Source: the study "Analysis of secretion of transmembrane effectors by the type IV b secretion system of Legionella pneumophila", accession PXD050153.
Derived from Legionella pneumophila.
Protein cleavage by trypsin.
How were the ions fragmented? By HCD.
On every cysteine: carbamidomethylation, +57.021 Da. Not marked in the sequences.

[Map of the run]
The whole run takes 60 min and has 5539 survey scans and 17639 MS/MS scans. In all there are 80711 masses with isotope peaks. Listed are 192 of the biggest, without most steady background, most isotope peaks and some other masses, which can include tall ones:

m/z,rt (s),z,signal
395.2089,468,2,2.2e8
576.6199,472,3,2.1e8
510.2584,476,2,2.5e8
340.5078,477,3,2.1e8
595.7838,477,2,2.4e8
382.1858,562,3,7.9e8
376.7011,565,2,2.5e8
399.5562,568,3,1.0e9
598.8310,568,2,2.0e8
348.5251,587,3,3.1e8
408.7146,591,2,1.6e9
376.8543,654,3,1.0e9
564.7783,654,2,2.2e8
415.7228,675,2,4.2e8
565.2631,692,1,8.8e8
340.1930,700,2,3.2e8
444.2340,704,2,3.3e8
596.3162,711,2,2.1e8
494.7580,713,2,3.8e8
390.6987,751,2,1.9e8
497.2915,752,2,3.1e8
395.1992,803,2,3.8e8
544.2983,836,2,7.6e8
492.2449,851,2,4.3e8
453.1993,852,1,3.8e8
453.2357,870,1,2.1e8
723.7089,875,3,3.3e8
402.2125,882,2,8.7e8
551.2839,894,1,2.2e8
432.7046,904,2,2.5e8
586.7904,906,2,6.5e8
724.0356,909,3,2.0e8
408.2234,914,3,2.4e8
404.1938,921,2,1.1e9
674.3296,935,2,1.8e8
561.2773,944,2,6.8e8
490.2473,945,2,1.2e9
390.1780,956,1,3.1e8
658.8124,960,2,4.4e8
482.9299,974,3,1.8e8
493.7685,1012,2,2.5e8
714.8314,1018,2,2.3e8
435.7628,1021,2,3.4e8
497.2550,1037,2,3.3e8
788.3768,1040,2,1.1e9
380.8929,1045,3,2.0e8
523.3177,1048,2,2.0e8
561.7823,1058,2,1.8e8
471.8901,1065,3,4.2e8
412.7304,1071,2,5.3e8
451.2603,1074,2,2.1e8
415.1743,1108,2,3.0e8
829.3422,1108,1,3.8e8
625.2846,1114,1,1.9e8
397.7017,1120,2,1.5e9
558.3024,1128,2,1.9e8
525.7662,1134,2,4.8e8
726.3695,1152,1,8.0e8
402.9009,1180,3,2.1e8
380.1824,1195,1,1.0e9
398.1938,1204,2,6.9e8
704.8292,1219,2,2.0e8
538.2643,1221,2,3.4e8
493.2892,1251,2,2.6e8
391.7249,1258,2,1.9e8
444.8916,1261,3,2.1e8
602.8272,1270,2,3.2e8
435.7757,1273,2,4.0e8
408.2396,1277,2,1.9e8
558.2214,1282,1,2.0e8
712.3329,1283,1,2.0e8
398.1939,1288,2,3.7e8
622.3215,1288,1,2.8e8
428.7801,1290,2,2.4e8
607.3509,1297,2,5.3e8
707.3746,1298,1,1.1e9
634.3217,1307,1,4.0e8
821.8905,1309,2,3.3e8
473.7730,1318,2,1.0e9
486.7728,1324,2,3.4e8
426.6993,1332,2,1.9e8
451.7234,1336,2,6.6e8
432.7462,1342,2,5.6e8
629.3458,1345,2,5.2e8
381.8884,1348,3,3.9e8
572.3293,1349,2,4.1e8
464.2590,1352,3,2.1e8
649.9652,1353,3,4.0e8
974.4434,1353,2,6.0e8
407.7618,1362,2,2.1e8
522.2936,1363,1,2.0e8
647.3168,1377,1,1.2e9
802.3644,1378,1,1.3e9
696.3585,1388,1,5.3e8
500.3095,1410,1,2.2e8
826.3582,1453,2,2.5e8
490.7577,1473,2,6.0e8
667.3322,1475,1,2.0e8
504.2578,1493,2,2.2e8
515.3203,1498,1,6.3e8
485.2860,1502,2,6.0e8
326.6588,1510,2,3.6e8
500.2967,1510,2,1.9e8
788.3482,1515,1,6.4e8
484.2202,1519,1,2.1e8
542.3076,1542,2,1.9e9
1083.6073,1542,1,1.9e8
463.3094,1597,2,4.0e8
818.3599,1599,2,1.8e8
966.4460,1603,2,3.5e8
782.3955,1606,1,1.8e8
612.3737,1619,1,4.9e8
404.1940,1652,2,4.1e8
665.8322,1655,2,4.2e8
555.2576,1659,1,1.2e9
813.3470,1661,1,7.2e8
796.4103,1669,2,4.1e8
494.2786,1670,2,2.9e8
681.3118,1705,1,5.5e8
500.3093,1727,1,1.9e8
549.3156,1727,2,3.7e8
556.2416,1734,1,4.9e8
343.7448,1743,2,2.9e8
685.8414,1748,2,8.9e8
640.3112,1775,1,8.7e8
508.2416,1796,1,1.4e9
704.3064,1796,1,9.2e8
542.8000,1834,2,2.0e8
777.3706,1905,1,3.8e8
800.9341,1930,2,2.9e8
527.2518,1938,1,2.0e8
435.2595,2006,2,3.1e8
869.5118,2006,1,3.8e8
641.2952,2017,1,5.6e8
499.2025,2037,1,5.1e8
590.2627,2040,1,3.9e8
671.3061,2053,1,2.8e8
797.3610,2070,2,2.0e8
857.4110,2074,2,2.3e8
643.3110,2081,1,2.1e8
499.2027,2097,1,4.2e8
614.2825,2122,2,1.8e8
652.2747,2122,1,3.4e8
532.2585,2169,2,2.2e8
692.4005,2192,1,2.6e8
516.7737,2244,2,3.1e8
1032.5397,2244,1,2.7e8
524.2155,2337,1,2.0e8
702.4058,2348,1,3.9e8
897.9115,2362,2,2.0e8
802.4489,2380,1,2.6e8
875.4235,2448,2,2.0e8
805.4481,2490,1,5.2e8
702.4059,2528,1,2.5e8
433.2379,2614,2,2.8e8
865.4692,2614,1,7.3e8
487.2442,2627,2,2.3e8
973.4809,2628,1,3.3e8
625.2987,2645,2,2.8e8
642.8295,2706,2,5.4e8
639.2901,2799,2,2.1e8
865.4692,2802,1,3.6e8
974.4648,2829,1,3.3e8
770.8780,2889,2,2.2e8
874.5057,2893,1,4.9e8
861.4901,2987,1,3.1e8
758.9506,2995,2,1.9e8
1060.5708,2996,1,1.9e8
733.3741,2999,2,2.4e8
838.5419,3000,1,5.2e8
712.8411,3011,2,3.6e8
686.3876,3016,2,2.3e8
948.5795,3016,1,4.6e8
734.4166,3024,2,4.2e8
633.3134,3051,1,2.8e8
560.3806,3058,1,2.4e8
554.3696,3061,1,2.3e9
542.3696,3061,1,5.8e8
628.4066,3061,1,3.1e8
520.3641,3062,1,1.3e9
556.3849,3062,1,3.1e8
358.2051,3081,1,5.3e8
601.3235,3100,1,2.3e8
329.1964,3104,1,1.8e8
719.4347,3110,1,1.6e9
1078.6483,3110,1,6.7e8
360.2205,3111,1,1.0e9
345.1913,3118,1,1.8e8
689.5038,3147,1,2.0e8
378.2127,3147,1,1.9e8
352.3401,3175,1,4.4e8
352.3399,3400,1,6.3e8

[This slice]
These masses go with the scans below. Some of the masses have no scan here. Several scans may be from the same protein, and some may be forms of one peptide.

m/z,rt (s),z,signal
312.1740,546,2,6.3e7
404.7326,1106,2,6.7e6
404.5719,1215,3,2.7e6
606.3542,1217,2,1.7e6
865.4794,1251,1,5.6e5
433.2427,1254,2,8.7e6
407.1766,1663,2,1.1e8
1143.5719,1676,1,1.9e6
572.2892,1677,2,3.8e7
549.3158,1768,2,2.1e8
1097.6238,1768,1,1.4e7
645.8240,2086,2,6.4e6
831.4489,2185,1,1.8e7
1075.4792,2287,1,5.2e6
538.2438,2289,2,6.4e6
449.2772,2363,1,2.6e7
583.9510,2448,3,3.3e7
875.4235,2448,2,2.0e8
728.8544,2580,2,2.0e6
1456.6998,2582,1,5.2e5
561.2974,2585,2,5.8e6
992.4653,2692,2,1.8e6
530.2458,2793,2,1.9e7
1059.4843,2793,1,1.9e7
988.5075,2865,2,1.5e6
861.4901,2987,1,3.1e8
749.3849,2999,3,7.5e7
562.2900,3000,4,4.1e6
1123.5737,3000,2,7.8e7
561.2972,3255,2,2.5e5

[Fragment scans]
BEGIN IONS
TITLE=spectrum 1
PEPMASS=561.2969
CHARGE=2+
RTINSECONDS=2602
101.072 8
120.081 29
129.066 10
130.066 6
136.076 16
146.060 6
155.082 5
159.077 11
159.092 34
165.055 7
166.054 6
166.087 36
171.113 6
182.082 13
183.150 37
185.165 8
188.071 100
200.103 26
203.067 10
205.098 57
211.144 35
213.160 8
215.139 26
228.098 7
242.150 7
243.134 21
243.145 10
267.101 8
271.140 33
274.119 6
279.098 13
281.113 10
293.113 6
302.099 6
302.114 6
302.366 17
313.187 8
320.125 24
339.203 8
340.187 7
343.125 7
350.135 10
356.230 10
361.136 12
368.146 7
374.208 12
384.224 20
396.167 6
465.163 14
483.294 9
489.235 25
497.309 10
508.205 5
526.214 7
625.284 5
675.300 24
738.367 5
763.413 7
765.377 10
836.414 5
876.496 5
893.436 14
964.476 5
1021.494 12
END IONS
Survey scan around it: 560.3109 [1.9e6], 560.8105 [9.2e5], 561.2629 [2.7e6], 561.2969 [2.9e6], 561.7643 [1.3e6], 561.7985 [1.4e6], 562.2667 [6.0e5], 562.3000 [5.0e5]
Proposed sequence: GAAAILVGTSDF
ID confidence: 99%
Also possible: none in contention
Source protein: Major outer membrane protein (lpg2961, Q5ZRC1)
Peak assignments:
166.087,y1+
281.113,y2+
368.146,y3+
526.214,y5+
625.284,y6+
738.367,y7+
129.066,b2+
200.103,b3+
271.140,b4+
384.224,b5+
497.309,b6+
350.135,y3-H2O+
508.205,y5-H2O+
101.072,a2+
243.145,a4+
356.230,a5+
361.136,int GTSD
120.081,Imm-F

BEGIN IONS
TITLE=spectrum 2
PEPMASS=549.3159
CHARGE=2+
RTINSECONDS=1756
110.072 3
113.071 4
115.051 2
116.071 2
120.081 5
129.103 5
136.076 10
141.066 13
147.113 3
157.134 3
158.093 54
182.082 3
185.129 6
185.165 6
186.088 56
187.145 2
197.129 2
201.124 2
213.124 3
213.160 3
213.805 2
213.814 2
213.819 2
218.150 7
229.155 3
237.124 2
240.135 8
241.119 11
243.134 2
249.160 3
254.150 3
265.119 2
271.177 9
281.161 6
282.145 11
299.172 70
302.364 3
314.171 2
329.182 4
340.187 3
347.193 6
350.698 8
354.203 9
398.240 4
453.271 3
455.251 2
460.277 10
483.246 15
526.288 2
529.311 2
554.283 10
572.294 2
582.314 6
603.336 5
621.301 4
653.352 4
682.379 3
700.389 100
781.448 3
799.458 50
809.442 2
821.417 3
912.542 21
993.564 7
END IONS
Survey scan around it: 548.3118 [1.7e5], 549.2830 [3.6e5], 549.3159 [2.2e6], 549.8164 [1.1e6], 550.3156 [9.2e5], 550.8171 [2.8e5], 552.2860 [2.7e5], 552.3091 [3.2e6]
Proposed sequence: NAIVPE[+14.0157]LEAK
ID confidence: 90%
Also possible: none in contention
Source protein: Major outer membrane protein (lpg2961, Q5ZRC1)
Peak assignments:
147.113,y1+
218.150,y2+
347.193,y3+
460.277,y4+
603.336,y5+
700.389,y6+
350.698,y6++
799.458,y7+
912.542,y8+
186.088,b2+
299.172,b3+
398.240,b4+
129.103,y1-H2O+
201.124,y2-NH3+
329.182,y3-H2O+
682.379,y6-H2O+
781.448,y7-H2O+
281.161,b3-H2O+
282.145,b3-NH3+
158.093,a2+
271.177,a3+
157.134,int AI-CO
185.129,int AI
185.165,int IV-CO
197.129,int VP
213.124,int PE[+14.0157]-CO
213.160,int IV
241.119,int PE[+14.0157]
243.134,int LE
314.171,int LEA
340.187,int VPE[+14.0157]
354.203,int PE[+14.0157]L
453.271,int IVPE[+14.0157]
483.246,int PE[+14.0157]LE
554.283,int PE[+14.0157]LEA

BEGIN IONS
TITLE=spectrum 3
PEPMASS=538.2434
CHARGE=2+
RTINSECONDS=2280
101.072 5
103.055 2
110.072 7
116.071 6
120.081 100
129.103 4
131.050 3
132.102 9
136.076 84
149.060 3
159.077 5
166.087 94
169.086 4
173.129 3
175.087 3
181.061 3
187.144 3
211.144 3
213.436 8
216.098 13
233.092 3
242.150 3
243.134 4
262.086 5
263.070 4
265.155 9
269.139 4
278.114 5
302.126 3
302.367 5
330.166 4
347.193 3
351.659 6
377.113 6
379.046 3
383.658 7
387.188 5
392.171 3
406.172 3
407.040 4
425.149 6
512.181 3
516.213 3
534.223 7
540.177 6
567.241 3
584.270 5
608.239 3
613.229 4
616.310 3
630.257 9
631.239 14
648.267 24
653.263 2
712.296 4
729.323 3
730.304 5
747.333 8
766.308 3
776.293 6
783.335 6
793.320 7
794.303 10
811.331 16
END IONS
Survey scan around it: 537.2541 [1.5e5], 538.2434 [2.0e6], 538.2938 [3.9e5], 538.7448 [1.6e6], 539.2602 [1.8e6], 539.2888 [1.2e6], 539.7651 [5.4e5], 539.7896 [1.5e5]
Proposed sequence: TGLDM[+15.9949]NYVF
ID confidence: 99%
Also possible: none in contention
Source protein: Major outer membrane protein (lpg2961, Q5ZRC1)
Peak assignments:
166.087,y1+
265.155,y2+
159.077,b2+
387.188,b4+
534.223,b5+
648.267,b6+
811.331,b7+
516.213,b5-H2O+
584.270,b6-CH4SO+
630.257,b6-H2O+
631.239,b6-NH3+
747.333,b7-CH4SO+
793.320,b7-H2O+
794.303,b7-NH3+
783.335,a7+
262.086,int M[+15.9949]N
263.070,int DM[+15.9949]
278.114,int NY
377.113,int DM[+15.9949]N
425.149,int M[+15.9949]NY
540.177,int DM[+15.9949]NY
120.081,Imm-F
136.076,Imm-Y

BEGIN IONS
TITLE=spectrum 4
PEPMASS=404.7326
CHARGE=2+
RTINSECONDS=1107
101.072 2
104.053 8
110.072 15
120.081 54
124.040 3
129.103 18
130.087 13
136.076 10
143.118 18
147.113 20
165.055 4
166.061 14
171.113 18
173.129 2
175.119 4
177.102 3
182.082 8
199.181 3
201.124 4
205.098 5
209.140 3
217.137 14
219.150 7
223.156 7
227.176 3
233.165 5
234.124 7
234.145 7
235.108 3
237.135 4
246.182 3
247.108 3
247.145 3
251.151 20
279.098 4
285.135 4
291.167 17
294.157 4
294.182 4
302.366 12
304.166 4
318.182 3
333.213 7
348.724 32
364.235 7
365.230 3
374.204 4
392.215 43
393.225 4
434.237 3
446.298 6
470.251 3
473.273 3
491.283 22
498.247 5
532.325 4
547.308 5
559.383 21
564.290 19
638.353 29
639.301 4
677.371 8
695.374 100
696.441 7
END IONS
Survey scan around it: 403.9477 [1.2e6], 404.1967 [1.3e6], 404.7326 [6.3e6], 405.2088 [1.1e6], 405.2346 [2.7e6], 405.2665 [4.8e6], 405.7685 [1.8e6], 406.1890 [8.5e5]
Proposed sequence: IGFVTGSK
ID confidence: 99%
Also possible: none in contention
Source protein: Major outer membrane protein (lpg2961, Q5ZRC1)
Peak assignments:
147.113,y1+
234.145,y2+
291.167,y3+
392.215,y4+
491.283,y5+
638.353,y6+
695.374,y7+
171.113,b2+
318.182,b3+
129.103,y1-H2O+
130.087,y1-NH3+
374.204,y4-H2O+
473.273,y5-H2O+
143.118,a2+
173.129,int VT-CO
177.102,int GF-CO
201.124,int VT
205.098,int GF
219.150,int FV-CO
247.145,int FV
304.166,int GFV
120.081,Imm-F

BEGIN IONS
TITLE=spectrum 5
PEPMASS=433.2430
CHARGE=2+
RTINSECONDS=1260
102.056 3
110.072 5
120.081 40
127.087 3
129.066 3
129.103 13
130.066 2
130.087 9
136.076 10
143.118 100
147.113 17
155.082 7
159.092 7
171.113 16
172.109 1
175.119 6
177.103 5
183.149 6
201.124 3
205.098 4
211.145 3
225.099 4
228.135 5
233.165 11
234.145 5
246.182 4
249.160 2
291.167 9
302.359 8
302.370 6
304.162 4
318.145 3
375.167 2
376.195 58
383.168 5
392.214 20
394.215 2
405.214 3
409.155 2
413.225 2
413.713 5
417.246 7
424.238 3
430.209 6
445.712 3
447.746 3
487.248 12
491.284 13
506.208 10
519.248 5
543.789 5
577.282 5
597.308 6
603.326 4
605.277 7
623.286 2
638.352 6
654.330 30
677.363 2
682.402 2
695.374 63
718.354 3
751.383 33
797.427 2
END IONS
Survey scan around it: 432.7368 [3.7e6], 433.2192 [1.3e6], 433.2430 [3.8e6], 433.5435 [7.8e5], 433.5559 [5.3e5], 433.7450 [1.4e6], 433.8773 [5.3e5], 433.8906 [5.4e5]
Relative to scan 4, the neutral mass is about 57.02 Da heavier. Shared peaks include scan 4's y1+, y2+, y3+, y4+, y5+, y6+ and y7+. Shifted by that mass: that scan's b2+ to 228.135 (b3+ here).
Proposed sequence: GIGFVTGSK
ID confidence: 99%
Also possible: none in contention
Source protein: Major outer membrane protein (lpg2961, Q5ZRC1)
Peak assignments:
147.113,y1+
234.145,y2+
291.167,y3+
392.214,y4+
491.284,y5+
638.352,y6+
695.374,y7+
171.113,b2+
228.135,b3+
129.103,y1-H2O+
130.087,y1-NH3+
677.363,y7-H2O+
143.118,a2+
424.238,p-H2O++
177.103,int GF-CO
201.124,int VT
205.098,int GF
405.214,int GFVT
120.081,Imm-F

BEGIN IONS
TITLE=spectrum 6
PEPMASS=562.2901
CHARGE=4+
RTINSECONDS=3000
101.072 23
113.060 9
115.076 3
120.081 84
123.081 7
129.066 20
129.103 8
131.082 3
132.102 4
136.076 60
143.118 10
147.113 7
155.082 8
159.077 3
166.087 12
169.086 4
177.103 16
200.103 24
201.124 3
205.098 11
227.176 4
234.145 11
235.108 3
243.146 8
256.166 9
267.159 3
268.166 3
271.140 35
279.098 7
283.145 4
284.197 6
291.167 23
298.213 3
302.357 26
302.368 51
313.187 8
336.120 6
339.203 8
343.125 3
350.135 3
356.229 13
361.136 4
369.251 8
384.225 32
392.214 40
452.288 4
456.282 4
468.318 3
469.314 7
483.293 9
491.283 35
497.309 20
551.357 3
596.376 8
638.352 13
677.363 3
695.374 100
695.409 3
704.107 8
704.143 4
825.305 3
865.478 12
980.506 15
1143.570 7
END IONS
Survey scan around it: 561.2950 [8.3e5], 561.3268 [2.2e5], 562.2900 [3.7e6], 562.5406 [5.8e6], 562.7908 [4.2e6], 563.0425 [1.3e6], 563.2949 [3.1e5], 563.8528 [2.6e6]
Against scan 1, this peptide measures about 1124.55 Da heavier. Shared peaks include scan 1's b2+, b3+, b4+, b5+ and b6+.
Proposed sequence: GAAAILVGTSDFYDGIGFVTGSK
ID confidence: 99%
Also possible: none in contention
Source protein: Major outer membrane protein (lpg2961, Q5ZRC1)
Peak assignments:
147.113,y1+
234.145,y2+
291.167,y3+
392.214,y4+
491.283,y5+
638.352,y6+
695.374,y7+
865.478,y9+
980.506,y10+
1143.570,y11+
129.066,b2+
200.103,b3+
271.140,b4+
384.225,b5+
497.309,b6+
596.376,b7+
129.103,y1-H2O+
677.363,y7-H2O+
101.072,a2+
243.146,a4+
356.229,a5+
469.314,a6+
131.082,int GT-CO
159.077,int GT
177.103,int GF-CO
201.124,int VT
205.098,int GF
227.176,int IL
256.166,int AAI
279.098,int YD
298.213,int AIL
336.120,int YDG
350.135,int SDF
361.136,int GTSD
369.251,int AAIL
120.081,Imm-F
136.076,Imm-Y

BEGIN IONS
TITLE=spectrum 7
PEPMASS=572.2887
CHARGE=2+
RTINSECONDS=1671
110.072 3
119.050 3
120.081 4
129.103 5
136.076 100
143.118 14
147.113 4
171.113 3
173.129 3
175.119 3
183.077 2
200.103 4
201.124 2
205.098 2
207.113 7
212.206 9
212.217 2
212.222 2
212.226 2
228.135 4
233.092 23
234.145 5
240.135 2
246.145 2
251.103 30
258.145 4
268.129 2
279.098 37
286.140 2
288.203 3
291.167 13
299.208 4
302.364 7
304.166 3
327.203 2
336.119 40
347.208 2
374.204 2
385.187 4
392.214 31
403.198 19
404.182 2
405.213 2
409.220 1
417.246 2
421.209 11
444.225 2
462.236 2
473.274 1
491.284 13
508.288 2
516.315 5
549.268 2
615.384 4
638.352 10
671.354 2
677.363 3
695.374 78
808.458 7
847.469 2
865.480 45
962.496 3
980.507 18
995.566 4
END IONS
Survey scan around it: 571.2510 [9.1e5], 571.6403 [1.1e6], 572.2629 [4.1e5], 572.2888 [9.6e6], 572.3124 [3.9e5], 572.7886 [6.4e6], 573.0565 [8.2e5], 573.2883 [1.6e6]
Relative to scan 5, this peptide measures about 278.09 Da heavier. The peaks in common include that scan's y1+, y2+, y3+, y4+, y5+, y6+ and y7+.
Proposed sequence: YDGIGFVTGSK
ID confidence: 99%
Also possible: none in contention
Source protein: Major outer membrane protein (lpg2961, Q5ZRC1)
Peak assignments:
147.113,y1+
234.145,y2+
291.167,y3+
392.214,y4+
491.284,y5+
246.145,y5++
638.352,y6+
695.374,y7+
808.458,y8+
865.480,y9+
980.507,y10+
279.098,b2+
336.119,b3+
129.103,y1-H2O+
374.204,y4-H2O+
473.274,y5-H2O+
677.363,y7-H2O+
847.469,y9-H2O+
962.496,y10-H2O+
251.103,a2+
143.118,int GI-CO
171.113,int GI
173.129,int VT-CO
201.124,int VT
205.098,int GF
228.135,int GIG
240.135,int VTG-H2O
258.145,int VTG
286.140,int DGI
304.166,int GFV
405.213,int GFVT
120.081,Imm-F
136.076,Imm-Y

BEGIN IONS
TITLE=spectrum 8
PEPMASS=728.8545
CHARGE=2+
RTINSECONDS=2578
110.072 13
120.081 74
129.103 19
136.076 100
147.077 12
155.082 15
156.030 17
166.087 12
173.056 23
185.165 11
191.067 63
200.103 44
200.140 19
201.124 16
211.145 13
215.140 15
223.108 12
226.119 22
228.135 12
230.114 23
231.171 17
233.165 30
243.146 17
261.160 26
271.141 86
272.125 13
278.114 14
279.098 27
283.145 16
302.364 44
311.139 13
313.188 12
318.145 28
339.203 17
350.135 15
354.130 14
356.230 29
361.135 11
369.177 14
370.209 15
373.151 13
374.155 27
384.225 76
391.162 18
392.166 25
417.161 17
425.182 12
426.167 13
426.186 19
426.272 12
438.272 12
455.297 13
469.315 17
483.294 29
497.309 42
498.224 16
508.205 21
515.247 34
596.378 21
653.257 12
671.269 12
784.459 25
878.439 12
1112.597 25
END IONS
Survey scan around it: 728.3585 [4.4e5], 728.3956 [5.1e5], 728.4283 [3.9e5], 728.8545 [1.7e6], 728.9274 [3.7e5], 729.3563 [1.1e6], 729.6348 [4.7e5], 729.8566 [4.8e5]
Against scan 1, the neutral mass is about 335.12 Da heavier. The peaks in common include scan 1's b3+, b4+, b5+ and b6+.
Proposed sequence: GAAAILVGTSDFYDG
ID confidence: 99%
Also possible: none in contention
Source protein: Major outer membrane protein (lpg2961, Q5ZRC1)
Peak assignments:
191.067,y2+
354.130,y3+
200.103,b3+
271.141,b4+
384.225,b5+
497.309,b6+
596.378,b7+
173.056,y2-H2O+
243.146,a4+
356.230,a5+
469.315,a6+
350.135,int SDF
361.135,int GTSD
426.167,int DFY
120.081,Imm-F
136.076,Imm-Y

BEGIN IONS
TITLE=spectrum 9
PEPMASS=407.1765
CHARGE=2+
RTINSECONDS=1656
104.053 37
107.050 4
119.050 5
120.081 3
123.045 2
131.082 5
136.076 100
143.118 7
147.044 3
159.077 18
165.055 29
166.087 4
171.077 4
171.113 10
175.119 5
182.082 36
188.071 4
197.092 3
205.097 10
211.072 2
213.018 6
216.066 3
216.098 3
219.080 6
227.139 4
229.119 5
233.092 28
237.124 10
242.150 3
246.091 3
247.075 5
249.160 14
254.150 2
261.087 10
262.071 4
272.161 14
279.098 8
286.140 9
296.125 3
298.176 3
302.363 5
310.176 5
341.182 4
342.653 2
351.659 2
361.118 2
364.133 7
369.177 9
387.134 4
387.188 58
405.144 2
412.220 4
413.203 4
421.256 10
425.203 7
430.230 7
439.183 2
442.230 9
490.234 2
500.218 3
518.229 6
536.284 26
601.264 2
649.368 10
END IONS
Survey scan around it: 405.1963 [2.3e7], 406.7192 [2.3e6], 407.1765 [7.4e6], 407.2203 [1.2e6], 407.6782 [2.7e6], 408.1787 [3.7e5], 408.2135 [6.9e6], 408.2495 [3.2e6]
Proposed sequence: TGLDMNY
ID confidence: 95%
Also possible: none in contention
Source protein: Major outer membrane protein (lpg2961, Q5ZRC1)
Peak assignments:
182.082,y1+
296.125,y2+
159.077,b2+
272.161,b3+
387.188,b4+
518.229,b5+
279.098,y2-NH3+
254.150,b3-H2O+
369.177,b4-H2O+
500.218,b5-H2O+
131.082,a2+
490.234,a5+
143.118,int GL-CO
171.113,int GL
219.080,int DM-CO
229.119,int LD
246.091,int MN
247.075,int DM
286.140,int GLD
361.118,int DMN
104.053,Imm-M
136.076,Imm-Y

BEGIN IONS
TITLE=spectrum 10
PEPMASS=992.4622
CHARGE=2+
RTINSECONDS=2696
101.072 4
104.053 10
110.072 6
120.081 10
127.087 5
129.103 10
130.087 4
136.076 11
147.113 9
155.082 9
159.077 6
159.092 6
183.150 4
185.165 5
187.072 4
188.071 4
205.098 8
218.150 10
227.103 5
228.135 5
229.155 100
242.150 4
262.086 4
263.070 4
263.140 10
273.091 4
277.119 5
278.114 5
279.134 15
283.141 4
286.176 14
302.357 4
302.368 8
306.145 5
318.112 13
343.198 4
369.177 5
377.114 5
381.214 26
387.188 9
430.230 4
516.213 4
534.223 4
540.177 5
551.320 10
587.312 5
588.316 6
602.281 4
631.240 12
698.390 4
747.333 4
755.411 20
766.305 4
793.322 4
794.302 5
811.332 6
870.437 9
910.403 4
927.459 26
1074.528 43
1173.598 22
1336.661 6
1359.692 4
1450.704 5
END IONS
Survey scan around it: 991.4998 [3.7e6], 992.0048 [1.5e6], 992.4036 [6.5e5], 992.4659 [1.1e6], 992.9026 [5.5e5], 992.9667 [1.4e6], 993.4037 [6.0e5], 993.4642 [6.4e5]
Against scan 3, the neutral mass is about 908.44 Da heavier. Shared peaks include scan 3's b2+, b4+, b5+ and b7+. Shifted by that mass: scan 3's y1+ to 1074.528 (y10+ here), y2+ to 1173.598 (y11+ here).
Proposed sequence: TGLDM[+15.9949]NYVFGN[+0.9840]GFGIYAK
ID confidence: 99%
Also possible: none in contention
Source protein: Major outer membrane protein (lpg2961, Q5ZRC1)
Peak assignments:
147.113,y1+
218.150,y2+
381.214,y3+
551.320,y5+
698.390,y6+
755.411,y7+
870.437,y8+
927.459,y9+
1074.528,y10+
1173.598,y11+
1336.661,y12+
1450.704,y13+
159.077,b2+
387.188,b4+
534.223,b5+
811.332,b7+
910.403,b8+
129.103,y1-H2O+
130.087,y1-NH3+
369.177,b4-H2O+
516.213,b5-H2O+
631.240,b6-NH3+
747.333,b7-CH4SO+
793.322,b7-H2O+
794.302,b7-NH3+
205.098,int FG
262.086,int M[+15.9949]N
263.070,int DM[+15.9949]
263.140,int YV
278.114,int NY
377.114,int DM[+15.9949]N
540.177,int DM[+15.9949]NY
104.053,Imm-M
120.081,Imm-F
136.076,Imm-Y

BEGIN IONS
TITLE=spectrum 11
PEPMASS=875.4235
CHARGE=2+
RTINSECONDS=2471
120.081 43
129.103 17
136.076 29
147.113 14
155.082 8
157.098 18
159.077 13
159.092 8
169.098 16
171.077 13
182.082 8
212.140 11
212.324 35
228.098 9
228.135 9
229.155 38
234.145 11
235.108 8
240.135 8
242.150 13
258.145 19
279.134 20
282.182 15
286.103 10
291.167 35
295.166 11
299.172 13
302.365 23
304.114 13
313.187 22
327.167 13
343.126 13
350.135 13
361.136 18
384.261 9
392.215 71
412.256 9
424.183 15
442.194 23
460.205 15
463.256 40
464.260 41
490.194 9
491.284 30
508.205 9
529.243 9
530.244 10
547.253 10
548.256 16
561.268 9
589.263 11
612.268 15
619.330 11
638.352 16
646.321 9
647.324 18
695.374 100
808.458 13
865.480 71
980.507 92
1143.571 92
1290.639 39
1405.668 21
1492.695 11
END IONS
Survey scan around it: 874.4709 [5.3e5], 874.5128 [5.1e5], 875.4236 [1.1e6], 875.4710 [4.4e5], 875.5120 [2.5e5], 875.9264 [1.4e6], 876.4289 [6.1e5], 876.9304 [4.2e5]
Against scan 6, this peptide measures about 496.30 Da lighter. Shared peaks include scan 6's y3+, y4+, y5+, y6+, y7+, y9+, y10+ and y11+.
Proposed sequence: VGTSDFYDGIGFVTGSK
ID confidence: 99%
Also possible: none in contention
Source protein: Major outer membrane protein (lpg2961, Q5ZRC1)
Peak assignments:
147.113,y1+
234.145,y2+
291.167,y3+
392.215,y4+
491.284,y5+
638.352,y6+
695.374,y7+
808.458,y8+
865.480,y9+
980.507,y10+
1143.571,y11+
1290.639,y12+
1405.668,y13+
1492.695,y14+
157.098,b2+
258.145,b3+
460.205,b5+
240.135,b3-H2O+
327.167,b4-H2O+
442.194,b5-H2O+
589.263,b6-H2O+
129.103,a2+
159.077,int GT
228.135,int GIG
286.103,int TSD-H2O
304.114,int TSD
350.135,int SDF
361.136,int GTSD
120.081,Imm-F
136.076,Imm-Y

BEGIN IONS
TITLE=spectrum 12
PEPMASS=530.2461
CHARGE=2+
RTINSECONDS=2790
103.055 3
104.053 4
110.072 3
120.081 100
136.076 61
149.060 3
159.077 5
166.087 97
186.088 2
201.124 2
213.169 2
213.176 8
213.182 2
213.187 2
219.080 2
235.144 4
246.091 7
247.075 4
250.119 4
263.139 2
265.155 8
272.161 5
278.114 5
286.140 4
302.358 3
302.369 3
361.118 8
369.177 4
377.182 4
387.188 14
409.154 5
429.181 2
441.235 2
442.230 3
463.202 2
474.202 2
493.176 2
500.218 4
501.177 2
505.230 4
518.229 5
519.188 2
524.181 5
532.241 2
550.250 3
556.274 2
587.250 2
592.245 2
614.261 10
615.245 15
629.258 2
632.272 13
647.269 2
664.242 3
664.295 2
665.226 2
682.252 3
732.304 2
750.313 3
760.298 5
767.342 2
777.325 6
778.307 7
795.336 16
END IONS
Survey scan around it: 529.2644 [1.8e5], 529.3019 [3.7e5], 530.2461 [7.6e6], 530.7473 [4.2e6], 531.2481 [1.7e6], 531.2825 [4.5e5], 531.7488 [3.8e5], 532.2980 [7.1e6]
Relative to scan 3, the neutral mass is about 15.99 Da lighter. Recurring here: scan 3's b2+, b4+, y1+ and y2+. Moved by the same mass: that scan's b5+ to 518.229, b6+ to 632.272, b7+ to 795.336.
Proposed sequence: TGLDMNYVF
ID confidence: 99%
Also possible: none in contention
Source protein: Major outer membrane protein (lpg2961, Q5ZRC1)
Peak assignments:
166.087,y1+
265.155,y2+
159.077,b2+
272.161,b3+
387.188,b4+
518.229,b5+
632.272,b6+
795.336,b7+
369.177,b4-H2O+
500.218,b5-H2O+
614.261,b6-H2O+
615.245,b6-NH3+
777.325,b7-H2O+
778.307,b7-NH3+
767.342,a7+
219.080,int DM-CO
235.144,int YV-CO
246.091,int MN
247.075,int DM
250.119,int NY-CO
263.139,int YV
278.114,int NY
286.140,int GLD
361.118,int DMN
377.182,int NYV
409.154,int MNY
474.202,int LDMN
524.181,int DMNY
104.053,Imm-M
120.081,Imm-F
136.076,Imm-Y

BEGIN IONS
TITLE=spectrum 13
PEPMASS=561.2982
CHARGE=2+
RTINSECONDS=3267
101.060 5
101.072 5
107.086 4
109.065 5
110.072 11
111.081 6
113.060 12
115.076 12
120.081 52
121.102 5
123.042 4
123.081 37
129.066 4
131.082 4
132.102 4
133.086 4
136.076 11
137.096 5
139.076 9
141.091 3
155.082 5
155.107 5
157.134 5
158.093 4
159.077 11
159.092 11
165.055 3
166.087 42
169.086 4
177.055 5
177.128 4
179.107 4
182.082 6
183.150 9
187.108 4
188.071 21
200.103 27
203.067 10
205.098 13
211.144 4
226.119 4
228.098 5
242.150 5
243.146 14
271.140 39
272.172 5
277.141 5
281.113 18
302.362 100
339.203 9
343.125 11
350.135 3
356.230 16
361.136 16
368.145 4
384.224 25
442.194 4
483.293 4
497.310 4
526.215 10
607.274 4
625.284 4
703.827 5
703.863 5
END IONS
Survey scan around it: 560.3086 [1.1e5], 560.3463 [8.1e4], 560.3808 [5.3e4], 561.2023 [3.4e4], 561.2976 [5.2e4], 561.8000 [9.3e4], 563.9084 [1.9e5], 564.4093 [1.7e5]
Same precursor as scan 1, but 11 min later. Shared peaks include that scan's b4+, b5+, b6+, y1+, y2+, y3+, y5+ and y6+.
Proposed sequence: GAAAILVGTSDF
ID confidence: 99%
Also possible: none in contention
Source protein: Major outer membrane protein (lpg2961, Q5ZRC1)
Peak assignments:
166.087,y1+
281.113,y2+
368.145,y3+
526.215,y5+
625.284,y6+
129.066,b2+
200.103,b3+
271.140,b4+
384.224,b5+
497.310,b6+
350.135,y3-H2O+
607.274,y6-H2O+
101.072,a2+
243.146,a4+
356.230,a5+
361.136,int GTSD
120.081,Imm-F

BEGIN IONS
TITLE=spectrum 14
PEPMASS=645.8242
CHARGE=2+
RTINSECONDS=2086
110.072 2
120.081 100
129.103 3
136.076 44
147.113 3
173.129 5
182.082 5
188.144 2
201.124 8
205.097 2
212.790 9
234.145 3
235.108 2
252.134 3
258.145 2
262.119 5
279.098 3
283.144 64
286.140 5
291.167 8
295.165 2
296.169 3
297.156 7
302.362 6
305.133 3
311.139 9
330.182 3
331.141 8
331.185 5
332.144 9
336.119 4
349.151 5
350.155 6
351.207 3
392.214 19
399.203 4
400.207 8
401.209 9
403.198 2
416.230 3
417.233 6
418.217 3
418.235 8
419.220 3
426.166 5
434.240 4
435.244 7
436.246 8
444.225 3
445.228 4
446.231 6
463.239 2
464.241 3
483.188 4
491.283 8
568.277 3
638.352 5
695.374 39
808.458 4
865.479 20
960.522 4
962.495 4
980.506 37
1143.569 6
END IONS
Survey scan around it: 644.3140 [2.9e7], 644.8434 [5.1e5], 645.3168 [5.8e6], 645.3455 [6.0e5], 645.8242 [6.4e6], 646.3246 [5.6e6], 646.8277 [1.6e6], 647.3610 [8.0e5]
Relative to scan 7, the neutral mass is about 147.07 Da heavier. Recurring here: scan 7's y3+, y4+, y5+, y6+, y7+, y8+, y9+ and y10+. Moved by the same mass: scan 7's b2+ to 426.166 (b3+ here), b3+ to 483.188 (b4+ here).
Proposed sequence: FYDGIGFVTGSK
ID confidence: 99%
Also possible: none in contention
Source protein: Major outer membrane protein (lpg2961, Q5ZRC1)
Peak assignments:
147.113,y1+
234.145,y2+
291.167,y3+
392.214,y4+
491.283,y5+
638.352,y6+
695.374,y7+
808.458,y8+
865.479,y9+
980.506,y10+
1143.569,y11+
311.139,b2+
426.166,b3+
483.188,b4+
129.103,y1-H2O+
962.495,y10-H2O+
283.144,a2+
173.129,int VT-CO
201.124,int VT
205.097,int GF
258.145,int VTG
279.098,int YD
286.140,int DGI
336.119,int YDG
120.081,Imm-F
136.076,Imm-Y

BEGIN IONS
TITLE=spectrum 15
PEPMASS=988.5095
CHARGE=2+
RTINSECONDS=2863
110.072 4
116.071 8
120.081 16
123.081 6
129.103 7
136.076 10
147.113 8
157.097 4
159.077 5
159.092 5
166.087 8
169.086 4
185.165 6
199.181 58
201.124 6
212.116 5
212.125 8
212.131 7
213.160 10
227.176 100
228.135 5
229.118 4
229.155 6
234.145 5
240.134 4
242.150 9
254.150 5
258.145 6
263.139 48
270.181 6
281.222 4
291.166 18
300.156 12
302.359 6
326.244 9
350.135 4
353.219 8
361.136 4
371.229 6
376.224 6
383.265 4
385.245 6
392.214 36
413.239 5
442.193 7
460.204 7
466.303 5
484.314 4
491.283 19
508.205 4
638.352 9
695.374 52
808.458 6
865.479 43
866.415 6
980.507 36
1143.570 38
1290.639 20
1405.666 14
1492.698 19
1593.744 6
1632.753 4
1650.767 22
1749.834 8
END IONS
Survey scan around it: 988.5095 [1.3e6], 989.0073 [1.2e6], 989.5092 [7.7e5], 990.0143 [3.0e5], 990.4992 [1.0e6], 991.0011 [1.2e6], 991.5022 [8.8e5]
Compared with scan 11, this peptide measures about 226.17 Da heavier. Shared peaks include that scan's y7+, y8+, y9+, y10+, y11+, y12+, y13+ and y14+. Shifted by that mass: that scan's b2+ to 383.265 (b4+ here), b3+ to 484.314 (b5+ here).
Proposed sequence: ILVGTSDFYDGIGFVTGSK
ID confidence: 99%
Also possible: none in contention
Source protein: Major outer membrane protein (lpg2961, Q5ZRC1)
Peak assignments:
147.113,y1+
234.145,y2+
291.166,y3+
392.214,y4+
491.283,y5+
638.352,y6+
695.374,y7+
808.458,y8+
865.479,y9+
980.507,y10+
1143.570,y11+
1290.639,y12+
1405.666,y13+
1492.698,y14+
1593.744,y15+
1650.767,y16+
1749.834,y17+
227.176,b2+
326.244,b3+
383.265,b4+
484.314,b5+
129.103,y1-H2O+
1632.753,y16-H2O+
866.415,y17-H2O++
466.303,b5-H2O+
199.181,a2+
157.097,int VG
159.077,int GT
185.165,int LV-CO
201.124,int VT
213.160,int LV
228.135,int GIG
240.134,int VGT-H2O
258.145,int VGT
270.181,int LVG
350.135,int SDF
361.136,int GTSD
371.229,int LVGT
120.081,Imm-F
136.076,Imm-Y

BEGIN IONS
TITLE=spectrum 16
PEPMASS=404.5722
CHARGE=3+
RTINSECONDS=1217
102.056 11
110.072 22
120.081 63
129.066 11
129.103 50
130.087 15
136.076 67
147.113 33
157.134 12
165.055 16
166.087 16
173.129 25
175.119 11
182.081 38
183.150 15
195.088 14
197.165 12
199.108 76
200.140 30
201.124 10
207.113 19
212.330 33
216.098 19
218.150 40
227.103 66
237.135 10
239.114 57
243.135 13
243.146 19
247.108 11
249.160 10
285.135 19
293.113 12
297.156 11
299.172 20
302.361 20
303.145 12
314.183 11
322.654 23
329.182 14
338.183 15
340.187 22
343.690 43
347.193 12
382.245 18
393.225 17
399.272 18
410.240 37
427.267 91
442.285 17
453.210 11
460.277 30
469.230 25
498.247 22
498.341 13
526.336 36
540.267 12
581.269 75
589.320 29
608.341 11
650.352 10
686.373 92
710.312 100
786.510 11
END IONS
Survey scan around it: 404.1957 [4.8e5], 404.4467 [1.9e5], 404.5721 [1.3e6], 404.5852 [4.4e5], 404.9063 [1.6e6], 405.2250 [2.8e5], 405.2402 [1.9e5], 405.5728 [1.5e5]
Against scan 2, the neutral mass is about 114.08 Da heavier. Shared peaks include scan 2's y1+, y2+, y3+ and y4+.
Proposed sequence: KNAIVPELEAK
ID confidence: 99%
Also possible: none in contention
Source protein: Major outer membrane protein (lpg2961, Q5ZRC1)
Peak assignments:
147.113,y1+
218.150,y2+
347.193,y3+
460.277,y4+
589.320,y5+
686.373,y6+
343.690,y6++
393.225,y7++
243.146,b2+
314.183,b3+
427.267,b4+
526.336,b5+
129.103,y1-H2O+
130.087,y1-NH3+
200.140,y2-H2O+
201.124,y2-NH3+
329.182,y3-H2O+
297.156,b3-NH3+
410.240,b4-NH3+
399.272,a4+
498.341,a5+
299.172,int NAI
340.187,int PEL
469.230,int PELE
540.267,int PELEA
102.056,Imm-E

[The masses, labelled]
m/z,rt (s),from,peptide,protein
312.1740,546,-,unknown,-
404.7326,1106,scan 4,IGFVTGSK,Major outer membrane protein (Q5ZRC1)
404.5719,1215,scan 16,KNAIVPELEAK,Major outer membrane protein (Q5ZRC1)
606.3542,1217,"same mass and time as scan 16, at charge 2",KNAIVPELEAK,Major outer membrane protein (Q5ZRC1)
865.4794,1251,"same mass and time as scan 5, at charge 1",GIGFVTGSK,Major outer membrane protein (Q5ZRC1)
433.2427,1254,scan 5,GIGFVTGSK,Major outer membrane protein (Q5ZRC1)
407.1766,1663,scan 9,TGLDMNY,Major outer membrane protein (Q5ZRC1)
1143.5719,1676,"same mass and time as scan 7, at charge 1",YDGIGFVTGSK,Major outer membrane protein (Q5ZRC1)
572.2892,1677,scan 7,YDGIGFVTGSK,Major outer membrane protein (Q5ZRC1)
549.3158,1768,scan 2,NAIVPE[+14.0157]LEAK,Major outer membrane protein (Q5ZRC1)
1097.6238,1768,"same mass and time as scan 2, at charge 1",NAIVPE[+14.0157]LEAK,Major outer membrane protein (Q5ZRC1)
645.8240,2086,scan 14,FYDGIGFVTGSK,Major outer membrane protein (Q5ZRC1)
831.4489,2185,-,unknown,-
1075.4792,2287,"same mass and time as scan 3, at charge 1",TGLDM[+15.9949]NYVF,Major outer membrane protein (Q5ZRC1)
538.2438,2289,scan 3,TGLDM[+15.9949]NYVF,Major outer membrane protein (Q5ZRC1)
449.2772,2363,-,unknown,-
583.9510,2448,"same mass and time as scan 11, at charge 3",VGTSDFYDGIGFVTGSK,Major outer membrane protein (Q5ZRC1)
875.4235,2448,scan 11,VGTSDFYDGIGFVTGSK,Major outer membrane protein (Q5ZRC1)
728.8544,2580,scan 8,GAAAILVGTSDFYDG,Major outer membrane protein (Q5ZRC1)
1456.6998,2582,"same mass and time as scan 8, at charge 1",GAAAILVGTSDFYDG,Major outer membrane protein (Q5ZRC1)
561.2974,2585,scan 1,GAAAILVGTSDF,Major outer membrane protein (Q5ZRC1)
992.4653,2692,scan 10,TGLDM[+15.9949]NYVFGN[+0.9840]GFGIYAK,Major outer membrane protein (Q5ZRC1)
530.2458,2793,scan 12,TGLDMNYVF,Major outer membrane protein (Q5ZRC1)
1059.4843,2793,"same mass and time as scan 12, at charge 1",TGLDMNYVF,Major outer membrane protein (Q5ZRC1)
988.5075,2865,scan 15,ILVGTSDFYDGIGFVTGSK,Major outer membrane protein (Q5ZRC1)
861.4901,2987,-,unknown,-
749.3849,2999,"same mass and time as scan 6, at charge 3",GAAAILVGTSDFYDGIGFVTGSK,Major outer membrane protein (Q5ZRC1)
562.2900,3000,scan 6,GAAAILVGTSDFYDGIGFVTGSK,Major outer membrane protein (Q5ZRC1)
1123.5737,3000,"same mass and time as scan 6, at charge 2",GAAAILVGTSDFYDGIGFVTGSK,Major outer membrane protein (Q5ZRC1)
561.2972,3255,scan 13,GAAAILVGTSDF,Major outer membrane protein (Q5ZRC1)

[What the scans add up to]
- Scans 1, 2, 3, 4, 5, 6, 7, 8, 9, 10, 11, 12, 13, 14, 15 and 16: 14 peptides of Major outer membrane protein (lpg2961, Q5ZRC1). These scans cover residues 182-232 of its 288 residues.